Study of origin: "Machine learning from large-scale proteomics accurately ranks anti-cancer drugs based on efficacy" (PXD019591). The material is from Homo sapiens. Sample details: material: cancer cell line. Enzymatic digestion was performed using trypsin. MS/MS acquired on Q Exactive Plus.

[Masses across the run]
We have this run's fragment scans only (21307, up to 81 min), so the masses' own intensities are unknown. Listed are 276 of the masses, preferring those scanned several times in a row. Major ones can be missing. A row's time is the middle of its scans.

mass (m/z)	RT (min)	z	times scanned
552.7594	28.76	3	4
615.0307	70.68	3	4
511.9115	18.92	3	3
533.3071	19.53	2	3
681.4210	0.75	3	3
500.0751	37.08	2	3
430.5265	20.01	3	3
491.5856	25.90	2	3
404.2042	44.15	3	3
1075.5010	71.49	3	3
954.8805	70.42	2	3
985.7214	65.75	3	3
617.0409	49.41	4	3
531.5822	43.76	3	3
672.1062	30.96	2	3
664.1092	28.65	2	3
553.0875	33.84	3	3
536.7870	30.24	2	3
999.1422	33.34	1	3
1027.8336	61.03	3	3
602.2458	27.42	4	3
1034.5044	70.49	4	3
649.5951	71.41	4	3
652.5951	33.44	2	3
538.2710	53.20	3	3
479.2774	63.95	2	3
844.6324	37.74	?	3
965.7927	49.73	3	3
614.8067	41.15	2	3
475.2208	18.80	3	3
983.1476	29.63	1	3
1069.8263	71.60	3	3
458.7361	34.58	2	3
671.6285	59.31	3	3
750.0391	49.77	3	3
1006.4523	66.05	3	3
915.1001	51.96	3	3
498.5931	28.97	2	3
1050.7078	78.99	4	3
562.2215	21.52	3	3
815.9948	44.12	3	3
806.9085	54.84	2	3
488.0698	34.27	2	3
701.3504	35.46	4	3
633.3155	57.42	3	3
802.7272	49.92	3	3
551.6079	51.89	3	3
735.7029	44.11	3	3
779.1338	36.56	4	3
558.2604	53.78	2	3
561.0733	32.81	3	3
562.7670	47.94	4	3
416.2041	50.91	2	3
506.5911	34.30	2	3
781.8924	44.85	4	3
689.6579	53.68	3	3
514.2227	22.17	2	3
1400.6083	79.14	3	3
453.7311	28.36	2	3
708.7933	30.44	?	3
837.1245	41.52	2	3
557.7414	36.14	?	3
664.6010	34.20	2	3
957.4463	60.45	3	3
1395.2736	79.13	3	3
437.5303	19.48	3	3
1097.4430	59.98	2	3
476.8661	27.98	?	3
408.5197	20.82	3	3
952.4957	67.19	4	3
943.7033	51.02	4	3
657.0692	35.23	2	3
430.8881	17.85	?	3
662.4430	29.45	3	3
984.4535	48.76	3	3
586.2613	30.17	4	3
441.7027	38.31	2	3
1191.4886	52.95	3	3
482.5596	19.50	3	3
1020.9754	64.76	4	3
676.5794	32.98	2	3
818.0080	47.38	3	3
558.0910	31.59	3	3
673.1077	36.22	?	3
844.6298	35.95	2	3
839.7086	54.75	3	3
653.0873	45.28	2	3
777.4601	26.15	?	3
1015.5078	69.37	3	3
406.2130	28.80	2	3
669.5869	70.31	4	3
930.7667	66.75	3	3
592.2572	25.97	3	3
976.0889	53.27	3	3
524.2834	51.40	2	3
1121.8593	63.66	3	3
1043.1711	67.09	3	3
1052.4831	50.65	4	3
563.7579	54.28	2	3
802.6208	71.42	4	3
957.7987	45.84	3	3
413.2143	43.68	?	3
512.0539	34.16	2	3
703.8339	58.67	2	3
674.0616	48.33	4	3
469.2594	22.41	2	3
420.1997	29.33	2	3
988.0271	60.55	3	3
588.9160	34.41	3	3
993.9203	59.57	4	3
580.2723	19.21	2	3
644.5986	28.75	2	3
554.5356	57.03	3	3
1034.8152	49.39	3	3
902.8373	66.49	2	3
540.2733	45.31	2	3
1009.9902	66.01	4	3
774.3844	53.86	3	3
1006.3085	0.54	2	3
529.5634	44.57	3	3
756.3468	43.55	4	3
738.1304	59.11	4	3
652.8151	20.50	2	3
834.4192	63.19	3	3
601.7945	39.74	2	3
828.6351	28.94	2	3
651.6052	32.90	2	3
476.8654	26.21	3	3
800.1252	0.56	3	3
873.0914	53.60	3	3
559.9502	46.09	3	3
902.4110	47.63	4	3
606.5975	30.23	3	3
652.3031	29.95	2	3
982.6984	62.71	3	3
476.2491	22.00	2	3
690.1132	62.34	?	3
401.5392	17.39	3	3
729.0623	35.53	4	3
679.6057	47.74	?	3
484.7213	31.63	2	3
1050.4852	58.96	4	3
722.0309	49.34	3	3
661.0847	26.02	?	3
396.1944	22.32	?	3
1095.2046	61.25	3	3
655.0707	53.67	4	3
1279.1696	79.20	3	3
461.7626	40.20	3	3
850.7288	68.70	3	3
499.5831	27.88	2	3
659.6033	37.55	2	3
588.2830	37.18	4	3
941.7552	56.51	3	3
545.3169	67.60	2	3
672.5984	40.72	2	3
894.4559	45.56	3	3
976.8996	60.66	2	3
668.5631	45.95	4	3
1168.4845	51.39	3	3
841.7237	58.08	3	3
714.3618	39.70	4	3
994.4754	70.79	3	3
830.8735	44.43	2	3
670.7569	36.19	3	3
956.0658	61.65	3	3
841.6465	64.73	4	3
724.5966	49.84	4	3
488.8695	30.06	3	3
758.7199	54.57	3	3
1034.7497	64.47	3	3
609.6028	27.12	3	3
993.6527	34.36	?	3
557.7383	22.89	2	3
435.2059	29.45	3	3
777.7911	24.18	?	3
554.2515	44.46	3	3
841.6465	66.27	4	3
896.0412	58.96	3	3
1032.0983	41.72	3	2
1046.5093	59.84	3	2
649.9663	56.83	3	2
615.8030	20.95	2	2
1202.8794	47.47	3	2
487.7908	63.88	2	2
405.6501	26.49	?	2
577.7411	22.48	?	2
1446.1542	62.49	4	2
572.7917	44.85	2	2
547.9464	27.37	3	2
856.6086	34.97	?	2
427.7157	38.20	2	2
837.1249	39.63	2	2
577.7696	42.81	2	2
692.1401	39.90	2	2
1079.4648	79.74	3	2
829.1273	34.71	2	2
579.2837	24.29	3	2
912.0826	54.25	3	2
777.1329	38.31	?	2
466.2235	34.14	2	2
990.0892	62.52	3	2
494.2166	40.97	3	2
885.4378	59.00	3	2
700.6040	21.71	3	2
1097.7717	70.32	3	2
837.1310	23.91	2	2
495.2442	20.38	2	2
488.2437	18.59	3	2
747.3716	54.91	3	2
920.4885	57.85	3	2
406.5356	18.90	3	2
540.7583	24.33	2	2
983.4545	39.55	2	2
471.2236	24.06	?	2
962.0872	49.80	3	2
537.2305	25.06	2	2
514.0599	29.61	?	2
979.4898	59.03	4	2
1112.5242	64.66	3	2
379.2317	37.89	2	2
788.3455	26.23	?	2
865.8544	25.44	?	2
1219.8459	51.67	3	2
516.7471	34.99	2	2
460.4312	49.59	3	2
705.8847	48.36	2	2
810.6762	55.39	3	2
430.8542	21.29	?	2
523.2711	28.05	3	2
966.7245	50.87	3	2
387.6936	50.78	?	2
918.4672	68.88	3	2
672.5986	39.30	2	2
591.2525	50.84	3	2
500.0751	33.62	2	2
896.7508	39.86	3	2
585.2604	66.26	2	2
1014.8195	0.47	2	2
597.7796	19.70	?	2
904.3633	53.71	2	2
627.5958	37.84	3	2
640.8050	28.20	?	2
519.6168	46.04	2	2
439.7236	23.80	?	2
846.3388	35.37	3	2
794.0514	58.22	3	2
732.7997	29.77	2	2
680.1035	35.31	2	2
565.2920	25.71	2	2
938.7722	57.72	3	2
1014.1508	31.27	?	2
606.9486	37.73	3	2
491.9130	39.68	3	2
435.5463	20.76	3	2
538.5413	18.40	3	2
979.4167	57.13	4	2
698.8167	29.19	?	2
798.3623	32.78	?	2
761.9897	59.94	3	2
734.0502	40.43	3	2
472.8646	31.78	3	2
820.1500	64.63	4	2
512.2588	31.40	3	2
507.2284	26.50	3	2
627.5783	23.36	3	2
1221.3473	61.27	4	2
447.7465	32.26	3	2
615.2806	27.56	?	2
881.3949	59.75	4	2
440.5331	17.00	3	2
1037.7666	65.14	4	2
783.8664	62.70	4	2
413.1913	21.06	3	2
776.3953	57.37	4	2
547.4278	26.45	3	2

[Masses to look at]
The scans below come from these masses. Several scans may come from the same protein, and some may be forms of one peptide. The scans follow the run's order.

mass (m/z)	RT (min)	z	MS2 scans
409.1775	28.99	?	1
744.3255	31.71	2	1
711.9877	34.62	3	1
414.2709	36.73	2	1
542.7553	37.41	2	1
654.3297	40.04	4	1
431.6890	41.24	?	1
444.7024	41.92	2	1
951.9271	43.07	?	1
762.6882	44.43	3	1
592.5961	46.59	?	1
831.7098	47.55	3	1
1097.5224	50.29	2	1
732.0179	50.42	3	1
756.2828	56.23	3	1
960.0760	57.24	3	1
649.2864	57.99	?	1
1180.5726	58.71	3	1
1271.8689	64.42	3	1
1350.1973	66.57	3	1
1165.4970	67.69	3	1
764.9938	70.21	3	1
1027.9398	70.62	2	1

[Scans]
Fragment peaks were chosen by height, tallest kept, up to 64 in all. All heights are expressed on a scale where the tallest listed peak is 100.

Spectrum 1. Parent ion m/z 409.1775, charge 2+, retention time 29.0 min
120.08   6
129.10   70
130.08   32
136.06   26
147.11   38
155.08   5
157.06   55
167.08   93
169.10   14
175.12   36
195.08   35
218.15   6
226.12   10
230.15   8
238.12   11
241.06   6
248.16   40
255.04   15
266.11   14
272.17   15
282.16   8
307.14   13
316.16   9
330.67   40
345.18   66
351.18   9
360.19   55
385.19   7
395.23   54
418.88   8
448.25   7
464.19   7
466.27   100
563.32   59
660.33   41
Possible peptides:
* SS(ph)PAFTK - strong, 85%
* S(ph)SPAFTK - very weak, 15%
The site of the modification is ambiguous.
Peak identities (top candidate): 120.08 = imm. F, 129.10 = y1-H2O, 130.08 = y1-NH3, 147.11 = y1, 157.06 = b2-H3PO4, 169.10 = PA internal, 230.15 = y2-H2O, 248.16 = y2, 255.04 = b2, 282.16 = y5++, 316.16 = PAF internal, 360.19 = precursor-H3PO4++, 395.23 = y3, 448.25 = y4-H2O, 466.27 = y4, 563.32 = y5

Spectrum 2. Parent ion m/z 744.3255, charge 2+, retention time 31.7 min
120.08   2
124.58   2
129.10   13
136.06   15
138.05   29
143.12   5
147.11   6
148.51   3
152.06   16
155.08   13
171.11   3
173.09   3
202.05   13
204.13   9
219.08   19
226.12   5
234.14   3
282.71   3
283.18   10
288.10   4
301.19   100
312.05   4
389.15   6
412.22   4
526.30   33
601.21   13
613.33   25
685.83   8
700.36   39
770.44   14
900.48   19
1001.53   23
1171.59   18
Possible peptides:
* AM(ox)S(ph)TTSISSPQPGK - strong, 95%
* AM(ox)ST(ph)TSISSPQPGK - very weak, 5%
The site of the modification is ambiguous.
Peak identities (top candidate): 129.10 = y1-H2O, 147.11 = y1, 155.08 = b2-CH4SO, 204.13 = y2, 219.08 = b2, 226.12 = PQ internal, 283.18 = y3-H2O, 288.10 = b3-H3PO4, 301.19 = y3, 389.15 = b4-H3PO4, 412.22 = y4-NH3, 526.30 = y5, 613.33 = y6, 700.36 = y7, 900.48 = y9, 1001.53 = y10, 1171.59 = y12-H3PO4

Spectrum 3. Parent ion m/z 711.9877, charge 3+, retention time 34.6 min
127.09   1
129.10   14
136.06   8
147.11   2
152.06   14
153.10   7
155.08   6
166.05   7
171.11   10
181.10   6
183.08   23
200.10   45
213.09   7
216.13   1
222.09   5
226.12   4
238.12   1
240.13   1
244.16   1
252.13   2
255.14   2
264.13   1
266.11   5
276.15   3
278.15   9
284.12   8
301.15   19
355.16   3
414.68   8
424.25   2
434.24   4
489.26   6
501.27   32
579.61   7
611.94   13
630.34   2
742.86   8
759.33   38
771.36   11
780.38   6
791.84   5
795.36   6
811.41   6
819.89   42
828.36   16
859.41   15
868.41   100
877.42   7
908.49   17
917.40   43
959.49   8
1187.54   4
Possible peptides: unidentified

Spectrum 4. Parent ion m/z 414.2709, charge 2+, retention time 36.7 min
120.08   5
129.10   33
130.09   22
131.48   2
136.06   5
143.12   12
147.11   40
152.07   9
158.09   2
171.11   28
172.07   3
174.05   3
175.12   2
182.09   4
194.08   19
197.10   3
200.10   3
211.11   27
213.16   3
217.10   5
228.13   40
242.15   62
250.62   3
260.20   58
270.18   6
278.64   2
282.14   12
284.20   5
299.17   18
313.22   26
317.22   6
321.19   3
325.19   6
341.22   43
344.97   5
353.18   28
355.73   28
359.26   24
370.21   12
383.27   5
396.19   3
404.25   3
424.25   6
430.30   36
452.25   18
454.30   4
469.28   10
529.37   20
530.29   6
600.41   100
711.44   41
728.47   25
Possible peptides:
* VAGAIGIVK - very strong, 98%
Peak identities: 129.10 = y1-H2O, 130.09 = y1-NH3, 143.12 = a2, 147.11 = y1, 171.11 = b2, 200.10 = AGA internal, 213.16 = IV internal, 228.13 = b3, 242.15 = GAI internal, 270.18 = GIV internal, 284.20 = IGI internal, 299.17 = b4, 359.26 = y3, 383.27 = IGIV internal, 469.28 = b6, 529.37 = y5, 600.41 = y6, 711.44 = y8-NH3, 728.47 = y8

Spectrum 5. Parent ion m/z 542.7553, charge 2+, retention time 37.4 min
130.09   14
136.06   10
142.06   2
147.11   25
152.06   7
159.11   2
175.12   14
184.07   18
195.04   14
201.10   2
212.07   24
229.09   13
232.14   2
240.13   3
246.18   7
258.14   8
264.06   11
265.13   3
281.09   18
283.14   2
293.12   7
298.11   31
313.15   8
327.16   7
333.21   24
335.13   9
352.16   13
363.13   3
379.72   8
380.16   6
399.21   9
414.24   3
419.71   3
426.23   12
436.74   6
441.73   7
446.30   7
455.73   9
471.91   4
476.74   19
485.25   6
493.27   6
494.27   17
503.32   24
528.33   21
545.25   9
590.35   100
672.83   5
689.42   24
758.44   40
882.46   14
Possible peptides:
* NNS(ph)VSGLSVK - very strong, 99%
Peak identities: 130.09 = y1-NH3, 147.11 = y1, 201.10 = a2, 212.07 = b2-NH3, 229.09 = b2, 240.13 = SGL-H2O internal, 246.18 = y2, 258.14 = SGL internal, 298.11 = b3-H3PO4, 333.21 = y3, 379.72 = y8-H3PO4++, 436.74 = y9-H3PO4++, 446.30 = y4, 503.32 = y5, 590.35 = y6, 689.42 = y7, 758.44 = y8-H3PO4

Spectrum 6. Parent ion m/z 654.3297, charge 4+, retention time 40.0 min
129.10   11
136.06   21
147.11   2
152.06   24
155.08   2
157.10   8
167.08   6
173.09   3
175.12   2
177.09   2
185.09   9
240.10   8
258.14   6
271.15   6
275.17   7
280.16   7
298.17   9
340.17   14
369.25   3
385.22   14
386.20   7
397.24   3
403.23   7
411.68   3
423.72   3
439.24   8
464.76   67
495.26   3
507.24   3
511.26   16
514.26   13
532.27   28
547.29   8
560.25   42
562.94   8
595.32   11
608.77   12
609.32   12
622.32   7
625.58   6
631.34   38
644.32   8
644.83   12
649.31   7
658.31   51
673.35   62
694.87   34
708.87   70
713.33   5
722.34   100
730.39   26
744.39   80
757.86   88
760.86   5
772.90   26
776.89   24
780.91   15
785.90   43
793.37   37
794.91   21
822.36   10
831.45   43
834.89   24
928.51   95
Possible peptides:
* RNS(ph)VERPAEPVAGAATPSLVEQQK - very strong, 99%
Peak identities: 129.10 = y1-H2O, 147.11 = y1, 155.08 = AT-H2O internal, 167.08 = PS-H2O internal, 173.09 = AT internal, 185.09 = PS internal, 258.14 = y2-NH3, 271.15 = b2, 275.17 = y2, 280.16 = PSL-H2O internal, 298.17 = PSL internal, 340.17 = b3-H3PO4, 385.22 = y3-H2O, 386.20 = y3-NH3, 397.24 = PSLV internal, 403.23 = y3, 411.68 = b6++, 439.24 = b4-H3PO4, 464.76 = y8++, 511.26 = b9-H3PO4++, 514.26 = y4-H2O, 532.27 = y4, 560.25 = b9++, 562.94 = b16+++, 608.77 = b10++, 609.32 = b11-H3PO4++, 631.34 = y5, 644.83 = b12-H3PO4++, 649.31 = b11-H2O++, 658.31 = b11++, 673.35 = b13-H3PO4++, 708.87 = b14-H3PO4++, 713.33 = b13-H2O++, 722.34 = b13++, 744.39 = b15-H3PO4++, 757.86 = b14++, 793.37 = b15++, 794.91 = b16-H3PO4++, 822.36 = b6, 831.45 = y7, 834.89 = b16-H2O++, 928.51 = y8

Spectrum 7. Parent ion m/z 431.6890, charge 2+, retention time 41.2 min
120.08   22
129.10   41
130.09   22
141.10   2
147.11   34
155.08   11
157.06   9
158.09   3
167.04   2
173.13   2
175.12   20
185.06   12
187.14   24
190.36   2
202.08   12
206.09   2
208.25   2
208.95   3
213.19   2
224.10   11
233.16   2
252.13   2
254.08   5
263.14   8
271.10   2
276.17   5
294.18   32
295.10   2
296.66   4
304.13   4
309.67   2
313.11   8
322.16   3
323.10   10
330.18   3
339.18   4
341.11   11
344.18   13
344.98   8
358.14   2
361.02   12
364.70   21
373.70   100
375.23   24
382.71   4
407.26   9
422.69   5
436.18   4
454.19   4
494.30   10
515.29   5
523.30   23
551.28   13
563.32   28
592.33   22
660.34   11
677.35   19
Possible peptides:
* SNS(ph)SLFK - very strong, 98%
Peak identities: 120.08 = imm. F, 129.10 = y1-H2O, 130.09 = y1-NH3, 147.11 = y1, 185.06 = b2-NH3, 202.08 = b2, 271.10 = b3-H3PO4, 276.17 = y2-H2O, 294.18 = y2, 339.18 = y6-H3PO4++, 358.14 = b4-H3PO4, 407.26 = y3, 494.30 = y4, 563.32 = y5-H3PO4

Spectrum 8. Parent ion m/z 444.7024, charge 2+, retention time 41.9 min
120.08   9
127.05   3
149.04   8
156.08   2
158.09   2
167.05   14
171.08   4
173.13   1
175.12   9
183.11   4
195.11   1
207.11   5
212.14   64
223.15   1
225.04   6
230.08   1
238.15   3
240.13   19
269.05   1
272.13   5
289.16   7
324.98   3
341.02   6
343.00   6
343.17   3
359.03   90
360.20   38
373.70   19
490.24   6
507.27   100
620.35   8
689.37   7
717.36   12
Possible peptides:
* TS(ph)LFANR - strong, 85%
* T(ph)SLFANR - very weak, 10%
The site of the modification is ambiguous.
Peak identities (top candidate): 120.08 = imm. F, 158.09 = y1-NH3, 171.08 = b2-H3PO4, 175.12 = y1, 269.05 = b2, 272.13 = y2-NH3, 289.16 = y2, 343.17 = y3-NH3, 360.20 = y3, 490.24 = y4-NH3, 507.27 = y4, 620.35 = y5, 689.37 = y6-H3PO4

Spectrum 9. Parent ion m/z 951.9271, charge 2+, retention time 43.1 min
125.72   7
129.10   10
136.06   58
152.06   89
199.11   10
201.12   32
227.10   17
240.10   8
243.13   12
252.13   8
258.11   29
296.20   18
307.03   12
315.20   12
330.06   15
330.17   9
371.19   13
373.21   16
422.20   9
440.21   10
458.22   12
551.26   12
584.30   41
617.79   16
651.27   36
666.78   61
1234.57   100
Possible peptides:
* ISLEQPPNGSDT(ph)PNPEK - weak, 60%
* ISLEQPPNGS(ph)DTPNPEK - very weak, 30%
The site of the modification is ambiguous.
Peak identities (top candidate): 129.10 = y1-H2O, 199.11 = PE-CO internal, 201.12 = b2, 227.10 = PE internal, 240.10 = EQ-H2O internal, 243.13 = LE internal, 258.11 = EQ internal, 296.20 = b3-H2O, 330.17 = SLE internal, 371.19 = LEQ internal, 373.21 = y3, 458.22 = SLEQ internal, 584.30 = y5, 617.79 = y12-H3PO4++, 666.78 = y12++, 1234.57 = y12-H3PO4

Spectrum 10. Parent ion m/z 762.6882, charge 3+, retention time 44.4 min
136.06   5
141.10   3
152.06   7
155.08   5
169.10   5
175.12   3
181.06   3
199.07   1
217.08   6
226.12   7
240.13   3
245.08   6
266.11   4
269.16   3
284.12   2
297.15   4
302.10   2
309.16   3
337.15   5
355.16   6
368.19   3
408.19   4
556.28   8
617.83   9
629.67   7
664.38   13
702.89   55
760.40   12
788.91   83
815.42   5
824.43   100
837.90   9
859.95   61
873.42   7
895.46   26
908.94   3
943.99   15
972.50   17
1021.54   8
Possible peptides:
* DEGPAAAGDGLGRPLGPTPS(ph)QSR - weak, 45%
* DEGPAAAGDGLGRPLGPTPSQS(ph)R - very weak, 30%
* DEGPAAAGDGLGRPLGPT(ph)PSQSR - very weak, 20%
The site of the modification is ambiguous.
Peak identities (top candidate): 141.10 = PA-CO internal, 155.08 = GP internal, 169.10 = PA internal, 175.12 = y1, 217.08 = a2, 226.12 = GPA internal, 240.13 = PAA internal, 245.08 = b2, 266.11 = EGP-H2O internal, 284.12 = EGP internal, 297.15 = GPAA internal, 302.10 = b3, 355.16 = EGPA internal, 556.28 = y5-H3PO4, 617.83 = y12-H3PO4++, 702.89 = y14-H3PO4++, 760.40 = y15-H3PO4++, 788.91 = y16-H3PO4++, 824.43 = y17-H3PO4++, 837.90 = y16++, 859.95 = y18-H3PO4++, 873.42 = y17++, 895.46 = y19-H3PO4++, 908.94 = y18++, 943.99 = y20-H3PO4++, 972.50 = y21-H3PO4++, 1021.54 = y10-H3PO4

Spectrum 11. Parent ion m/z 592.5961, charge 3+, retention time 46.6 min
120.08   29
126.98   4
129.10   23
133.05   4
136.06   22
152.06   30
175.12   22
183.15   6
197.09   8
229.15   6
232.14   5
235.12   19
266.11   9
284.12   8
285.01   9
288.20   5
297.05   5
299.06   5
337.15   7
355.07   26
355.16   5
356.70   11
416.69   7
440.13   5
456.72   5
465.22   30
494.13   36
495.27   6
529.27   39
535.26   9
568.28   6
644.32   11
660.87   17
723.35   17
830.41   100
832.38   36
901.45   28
Possible peptides:
* (ac)-ATSATS(ph)PHAPGFPAEGR - weak, 45%
* (ac)-ATS(ph)ATSPHAPGFPAEGR - very weak, 20%
* (ac)-AT(ph)SATSPHAPGFPAEGR - very weak, 15%
* anything else - very weak, 20%
The site of the modification is ambiguous.
Peak identities (top candidate): 120.08 = imm. F, 175.12 = y1, 197.09 = b2-H2O, 232.14 = y2, 235.12 = PH internal, 284.12 = b3-H2O, 355.16 = b4-H2O, 529.27 = y5, 568.28 = y11++, 830.41 = y8, 901.45 = y9

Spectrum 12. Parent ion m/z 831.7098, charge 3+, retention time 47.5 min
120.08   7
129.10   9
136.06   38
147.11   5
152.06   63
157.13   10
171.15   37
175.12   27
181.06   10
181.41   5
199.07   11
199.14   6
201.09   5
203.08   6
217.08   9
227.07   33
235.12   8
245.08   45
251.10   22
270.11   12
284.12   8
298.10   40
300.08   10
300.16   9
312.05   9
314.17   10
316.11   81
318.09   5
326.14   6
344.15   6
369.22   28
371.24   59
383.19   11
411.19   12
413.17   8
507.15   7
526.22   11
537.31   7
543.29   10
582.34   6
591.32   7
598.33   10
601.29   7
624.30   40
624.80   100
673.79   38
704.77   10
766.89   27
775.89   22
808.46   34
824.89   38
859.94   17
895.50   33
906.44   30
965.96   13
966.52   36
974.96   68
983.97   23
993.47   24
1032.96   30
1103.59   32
Possible peptides:
* EDALDDSVSSSSVHASPLASS(ph)PVR - moderate, 65%
* EDALDDSVSSSSVHASPLAS(ph)SPVR - very weak, 25%
The site of the modification is ambiguous.
Peak identities (top candidate): 175.12 = y1, 217.08 = a2, 227.07 = b2-H2O, 245.08 = b2, 298.10 = b3-H2O, 300.08 = DDS-H2O internal, 300.16 = DAL internal, 316.11 = b3, 318.09 = DDS internal, 344.15 = LDD internal, 371.24 = y3, 411.19 = b4-H2O, 526.22 = b5-H2O, 598.33 = y6-H3PO4, 601.29 = y11++, 775.89 = y16-H3PO4++, 808.46 = y8-H3PO4, 824.89 = y16++, 895.50 = y9-H3PO4, 906.44 = y8, 983.97 = y20-H3PO4++, 993.47 = y9, 1032.96 = y20++, 1103.59 = y11-H3PO4

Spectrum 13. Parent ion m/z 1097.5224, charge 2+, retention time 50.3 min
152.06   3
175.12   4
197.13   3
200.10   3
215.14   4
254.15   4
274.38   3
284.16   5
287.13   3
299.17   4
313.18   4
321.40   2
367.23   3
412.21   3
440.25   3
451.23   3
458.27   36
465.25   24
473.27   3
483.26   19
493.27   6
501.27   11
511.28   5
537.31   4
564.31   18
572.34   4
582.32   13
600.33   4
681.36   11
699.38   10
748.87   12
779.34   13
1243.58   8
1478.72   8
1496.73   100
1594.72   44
Possible peptides:
* GAASTLVPGVSETSASPGS(ph)PSVR - strong, 85%
* anything else - very weak, 15%
Peak identities: 175.12 = y1, 197.13 = VP internal, 200.10 = b3, 215.14 = TL internal, 254.15 = VPG internal, 284.16 = PSV internal, 287.13 = b4, 367.23 = LVPG internal, 440.25 = y4-H2O, 458.27 = y4, 473.27 = a6, 483.26 = b6-H2O, 501.27 = b6, 572.34 = a7, 582.32 = b7-H2O, 600.33 = b7, 681.36 = y7-H3PO4, 748.87 = y16-H3PO4++, 779.34 = y7, 1243.58 = y13-H3PO4, 1496.73 = y16-H3PO4, 1594.72 = y16

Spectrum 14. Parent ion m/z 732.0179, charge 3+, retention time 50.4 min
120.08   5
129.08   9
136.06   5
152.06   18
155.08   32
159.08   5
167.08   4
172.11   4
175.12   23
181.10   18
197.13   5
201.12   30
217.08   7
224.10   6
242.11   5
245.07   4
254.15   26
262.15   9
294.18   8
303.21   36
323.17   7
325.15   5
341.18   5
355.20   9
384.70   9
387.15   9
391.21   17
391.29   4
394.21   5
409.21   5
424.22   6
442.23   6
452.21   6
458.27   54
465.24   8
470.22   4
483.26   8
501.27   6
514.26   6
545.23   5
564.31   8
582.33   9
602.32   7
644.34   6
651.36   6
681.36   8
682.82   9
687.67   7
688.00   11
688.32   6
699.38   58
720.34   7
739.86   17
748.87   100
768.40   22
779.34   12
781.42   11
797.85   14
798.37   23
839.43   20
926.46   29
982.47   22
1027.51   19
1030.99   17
Same neutral mass as scan 13, at another charge and at about the same time. A modification may sit on another residue here, which would move the fragments between the two sites. The peaks in common include that scan's b6, y1 and y4.
Possible peptides:
* GAASTLVPGVSETSAS(ph)PGSPSVR - strong, 90%
Peak identities: 129.08 = y2-NH3++, 155.08 = PG internal, 159.08 = AS internal, 172.11 = a3, 175.12 = y1, 197.13 = VP internal, 217.08 = SE internal, 224.10 = PGS-H2O internal, 242.11 = PGS internal, 254.15 = VPG internal, 341.18 = y7-H2O++, 384.70 = y8-H3PO4++, 458.27 = y4, 470.22 = PGVSE internal, 483.26 = b6-H2O, 501.27 = b6, 514.26 = y11-H3PO4++, 582.33 = b7-H2O, 602.32 = y6, 681.36 = y7-H2O, 699.38 = y7, 748.87 = y16-H3PO4++, 768.40 = y8-H3PO4, 797.85 = y16++, 839.43 = y9-H3PO4, 926.46 = y10-H3PO4, 1027.51 = y11-H3PO4

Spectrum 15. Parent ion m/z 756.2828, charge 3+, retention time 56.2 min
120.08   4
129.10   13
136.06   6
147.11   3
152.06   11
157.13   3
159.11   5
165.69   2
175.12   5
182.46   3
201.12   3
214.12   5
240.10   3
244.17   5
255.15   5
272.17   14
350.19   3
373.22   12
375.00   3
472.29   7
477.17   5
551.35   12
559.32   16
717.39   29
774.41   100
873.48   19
Possible peptides: not identified

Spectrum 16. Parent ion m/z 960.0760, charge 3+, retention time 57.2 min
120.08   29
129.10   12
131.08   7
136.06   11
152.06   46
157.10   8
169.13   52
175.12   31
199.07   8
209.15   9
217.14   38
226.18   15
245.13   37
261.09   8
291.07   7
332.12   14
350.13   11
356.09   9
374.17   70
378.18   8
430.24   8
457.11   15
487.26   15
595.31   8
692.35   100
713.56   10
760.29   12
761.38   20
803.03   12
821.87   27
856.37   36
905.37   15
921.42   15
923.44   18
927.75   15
Possible peptides:
* LMELLNEKS(ph)PSSQETHDS(ph)PFC(cam)LR - moderate, 80%
* anything else - very weak, 20%
Peak identities: 120.08 = imm. F, 175.12 = y1, 217.14 = a2, 245.13 = b2, 261.09 = ME internal, 374.17 = b3, 487.26 = b4, 692.35 = y5, 761.38 = y6-H3PO4, 821.87 = y14-H3PO4++, 905.37 = y15-H3PO4++

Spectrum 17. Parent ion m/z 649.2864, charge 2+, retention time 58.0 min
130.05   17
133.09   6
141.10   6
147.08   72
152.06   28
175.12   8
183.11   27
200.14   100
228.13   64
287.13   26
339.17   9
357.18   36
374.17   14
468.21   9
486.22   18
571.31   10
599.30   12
Possible peptides:
* NLEELNISS(ph)AQ - weak, 60%
* NLEELNIS(ph)SAQ - weak, 40%
The site of the modification is ambiguous.
Peak identities (top candidate): 130.05 = y1-NH3, 147.08 = y1, 200.14 = a2, 228.13 = b2, 287.13 = y3-H3PO4, 339.17 = b3-H2O, 357.18 = b3, 374.17 = y4-H3PO4, 486.22 = b4, 571.31 = a5, 599.30 = b5

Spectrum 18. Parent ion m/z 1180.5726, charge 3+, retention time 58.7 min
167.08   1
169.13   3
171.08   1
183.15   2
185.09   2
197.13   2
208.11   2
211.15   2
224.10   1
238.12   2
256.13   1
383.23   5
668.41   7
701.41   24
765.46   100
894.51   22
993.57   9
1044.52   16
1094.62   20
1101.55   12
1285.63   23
Possible peptides:
* RGPLSQNGSFGPSPVSGGEC(cam)S(ph)PPLTVEPPVRPLS - weak, 60%
* RGPLSQNGSFGPSPVS(ph)GGEC(cam)SPPLTVEPPVRPLS - very weak, 15%
* RGPLSQNGSFGPS(ph)PVSGGEC(cam)SPPLTVEPPVRPLS - very weak, 10%
The site of the modification is ambiguous.
Peak identities (top candidate): 167.08 = PS-H2O internal, 169.13 = PV-CO internal, 183.15 = PL-CO internal, 185.09 = PS internal, 197.13 = PV internal, 211.15 = PL internal, 383.23 = y7++, 668.41 = y6, 701.41 = y13++, 765.46 = y7, 894.51 = y8, 993.57 = y9, 1044.52 = b10, 1094.62 = y10, 1101.55 = b11, 1285.63 = b13

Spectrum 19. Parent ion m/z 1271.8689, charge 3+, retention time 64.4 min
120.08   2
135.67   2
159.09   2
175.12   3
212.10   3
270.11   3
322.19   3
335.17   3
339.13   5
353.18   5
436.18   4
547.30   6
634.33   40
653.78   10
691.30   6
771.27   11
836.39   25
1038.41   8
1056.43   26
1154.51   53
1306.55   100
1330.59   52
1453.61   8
Possible peptides:
* DYSPGDS(ph)PPGTPPASPPSSAWQTFPEEDSDSPQFR - weak, 50%
* DYS(ph)PGDSPPGTPPASPPSSAWQTFPEEDSDSPQFR - very weak, 35%
* DYSPGDSPPGT(ph)PPASPPSSAWQTFPEEDSDSPQFR - very weak, 5%
The site of the modification is ambiguous.
Peak identities (top candidate): 120.08 = imm. F, 159.09 = imm. W, 175.12 = y1, 270.11 = PGD internal, 322.19 = y2, 353.18 = PPGT internal, 547.30 = y4, 634.33 = y5, 653.78 = y11++, 836.39 = y7, 1056.43 = b11-H3PO4, 1154.51 = y20++, 1306.55 = y11, 1330.59 = y24++, 1453.61 = y12

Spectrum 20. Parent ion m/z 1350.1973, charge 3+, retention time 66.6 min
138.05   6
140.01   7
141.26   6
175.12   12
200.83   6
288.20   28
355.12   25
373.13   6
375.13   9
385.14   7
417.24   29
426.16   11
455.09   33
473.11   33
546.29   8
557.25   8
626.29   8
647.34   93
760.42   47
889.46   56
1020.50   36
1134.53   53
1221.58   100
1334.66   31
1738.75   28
Possible peptides:
* EDQALS(ph)KEEEMETES(ph)DAEVEC(cam)DLSNMEITEELR - weak, 50%
* EDQALS(ph)KEEEMET(ph)ESDAEVEC(cam)DLSNMEITEELR - very weak, 25%
* EDQALSKEEEMET(ph)ES(ph)DAEVEC(cam)DLSNMEITEELR - very weak, 15%
The site of the modification is ambiguous.
Peak identities (top candidate): 175.12 = y1, 288.20 = y2, 355.12 = b3-H2O, 373.13 = b3, 417.24 = y3, 426.16 = b4-H2O, 546.29 = y4, 557.25 = b5, 647.34 = y5, 760.42 = y6, 889.46 = y7, 1020.50 = y8, 1134.53 = y9, 1221.58 = y10, 1334.66 = y11, 1738.75 = y14

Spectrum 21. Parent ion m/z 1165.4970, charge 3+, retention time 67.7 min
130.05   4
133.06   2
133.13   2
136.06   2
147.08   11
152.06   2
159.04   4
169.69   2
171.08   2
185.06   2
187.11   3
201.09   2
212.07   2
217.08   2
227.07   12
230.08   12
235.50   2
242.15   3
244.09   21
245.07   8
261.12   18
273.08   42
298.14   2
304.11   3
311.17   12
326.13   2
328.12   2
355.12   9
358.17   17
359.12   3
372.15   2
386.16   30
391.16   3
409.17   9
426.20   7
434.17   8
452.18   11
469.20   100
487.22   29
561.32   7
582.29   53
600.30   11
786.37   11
Possible peptides: not identified

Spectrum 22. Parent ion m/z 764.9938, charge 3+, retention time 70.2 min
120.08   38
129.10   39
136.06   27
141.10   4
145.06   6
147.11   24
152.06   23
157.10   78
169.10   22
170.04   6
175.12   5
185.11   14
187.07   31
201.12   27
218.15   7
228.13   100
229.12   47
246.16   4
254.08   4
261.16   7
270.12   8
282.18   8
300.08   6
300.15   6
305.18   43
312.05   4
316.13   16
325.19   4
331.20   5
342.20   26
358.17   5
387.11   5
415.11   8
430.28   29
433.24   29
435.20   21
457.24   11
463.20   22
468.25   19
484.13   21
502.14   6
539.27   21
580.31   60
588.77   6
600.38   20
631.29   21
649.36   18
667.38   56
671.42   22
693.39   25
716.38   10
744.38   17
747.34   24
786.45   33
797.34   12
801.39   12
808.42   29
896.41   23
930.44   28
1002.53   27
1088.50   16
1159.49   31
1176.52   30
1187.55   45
Possible peptides:
* SPMFPALGEASS(ph)DDDLFQSAK - weak, 55%
* SPMFPALGEAS(ph)SDDDLFQSAK - weak, 40%
The site of the modification is ambiguous.
Peak identities (top candidate): 120.08 = imm. F, 129.10 = y1-H2O, 147.11 = y1, 157.10 = a2, 201.12 = y2-NH3, 218.15 = y2, 282.18 = PAL internal, 300.15 = LGE internal, 305.18 = y3, 316.13 = b3, 433.24 = y4, 435.20 = a4, 463.20 = b4, 468.25 = PALGE internal, 580.31 = y5, 631.29 = b6, 693.39 = y6, 716.38 = a7, 744.38 = b7, 801.39 = b8, 808.42 = y7, 930.44 = b9, 1088.50 = b11

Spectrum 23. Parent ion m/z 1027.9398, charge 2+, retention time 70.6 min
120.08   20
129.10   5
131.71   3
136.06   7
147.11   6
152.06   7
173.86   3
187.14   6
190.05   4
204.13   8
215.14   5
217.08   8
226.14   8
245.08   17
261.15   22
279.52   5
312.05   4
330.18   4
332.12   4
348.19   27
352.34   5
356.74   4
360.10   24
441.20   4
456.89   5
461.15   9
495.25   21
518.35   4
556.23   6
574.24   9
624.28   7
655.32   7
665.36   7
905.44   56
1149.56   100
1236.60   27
Possible peptides:
* LTDEDFSPFGS(ph)GGGLFSGGK - very strong, 99%
Peak identities: 120.08 = imm. F, 129.10 = y1-H2O, 147.11 = y1, 187.14 = a2, 204.13 = y2, 215.14 = b2, 217.08 = TD internal, 245.08 = DE internal, 261.15 = y3, 330.18 = y4-H2O, 348.19 = y4, 360.10 = DED internal, 441.20 = b4-H2O, 495.25 = y5, 556.23 = b5-H2O, 574.24 = b5, 624.28 = y13++, 665.36 = y7, 905.44 = y11-H3PO4, 1149.56 = y13-H3PO4, 1236.60 = y14-H3PO4

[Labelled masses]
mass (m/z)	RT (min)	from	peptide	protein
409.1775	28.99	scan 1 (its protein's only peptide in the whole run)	SS(ph)PAFTK (site uncertain)	YOD1 (rests on one peptide)
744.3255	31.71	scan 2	AM(ox)S(ph)TTSISSPQPGK (site uncertain)	DBNL
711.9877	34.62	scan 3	unknown	-
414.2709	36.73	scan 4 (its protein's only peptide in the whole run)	VAGAIGIVK	ZGRF1 (rests on one peptide)
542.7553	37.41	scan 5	NNS(ph)VSGLSVK	DDX20
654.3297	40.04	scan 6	RNS(ph)VERPAEPVAGAATPSLVEQQK	DIDO1
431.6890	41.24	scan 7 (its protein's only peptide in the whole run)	SNS(ph)SLFK	TRPM2 (rests on one peptide)
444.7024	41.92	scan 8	TS(ph)LFANR (site uncertain)	AGAP2
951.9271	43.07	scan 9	ISLEQPPNGSDT(ph)PNPEK (site uncertain)	DDX20
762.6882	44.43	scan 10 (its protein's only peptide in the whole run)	DEGPAAAGDGLGRPLGPTPS(ph)QSR (site uncertain)	SLC12A2 (rests on one peptide)
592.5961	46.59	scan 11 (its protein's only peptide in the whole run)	(ac)-ATSATS(ph)PHAPGFPAEGR (site uncertain)	TRMT13 (rests on one peptide)
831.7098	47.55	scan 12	EDALDDSVSSSSVHASPLASS(ph)PVR (site uncertain)	RANBP2 (or a close relative)
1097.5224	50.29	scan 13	GAASTLVPGVSETSASPGS(ph)PSVR	SRCAP
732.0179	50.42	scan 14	GAASTLVPGVSETSAS(ph)PGSPSVR	SRCAP
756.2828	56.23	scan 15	unknown	-
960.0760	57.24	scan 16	LMELLNEKS(ph)PSSQETHDS(ph)PFC(cam)LR (uncertain)	DEPTOR, if the peptide is right
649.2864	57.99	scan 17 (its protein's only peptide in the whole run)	NLEELNISS(ph)AQ (site uncertain)	MRPS17 (rests on one peptide)
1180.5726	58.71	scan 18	RGPLSQNGSFGPSPVSGGEC(cam)S(ph)PPLTVEPPVRPLS (site uncertain)	MIA3
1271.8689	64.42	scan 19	DYSPGDS(ph)PPGTPPASPPSSAWQTFPEEDSDSPQFR (site uncertain)	TBC1D4
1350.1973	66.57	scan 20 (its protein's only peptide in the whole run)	EDQALS(ph)KEEEMETES(ph)DAEVEC(cam)DLSNMEITEELR (site uncertain)	GEMIN8 (rests on one peptide)
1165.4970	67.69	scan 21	unknown	-
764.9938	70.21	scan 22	SPMFPALGEASS(ph)DDDLFQSAK (site uncertain)	WASHC2A (or a close relative)
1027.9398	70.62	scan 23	LTDEDFSPFGS(ph)GGGLFSGGK	WASHC2A (or a close relative)

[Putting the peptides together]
- Scans 5 and 9: 2 peptides of Probable ATP-dependent RNA helicase DDX20 (DDX20, Q9UHI6). These scans cover residues 498-507 and 694-710 of its 824 residues.
- Scans 22 and 23: 2 peptides of WASH complex subunit 2A (WASHC2A, Q641Q2). These scans cover residues 346-365 and 1169-1189 of its 1341 residues. Each could also come from a close relative.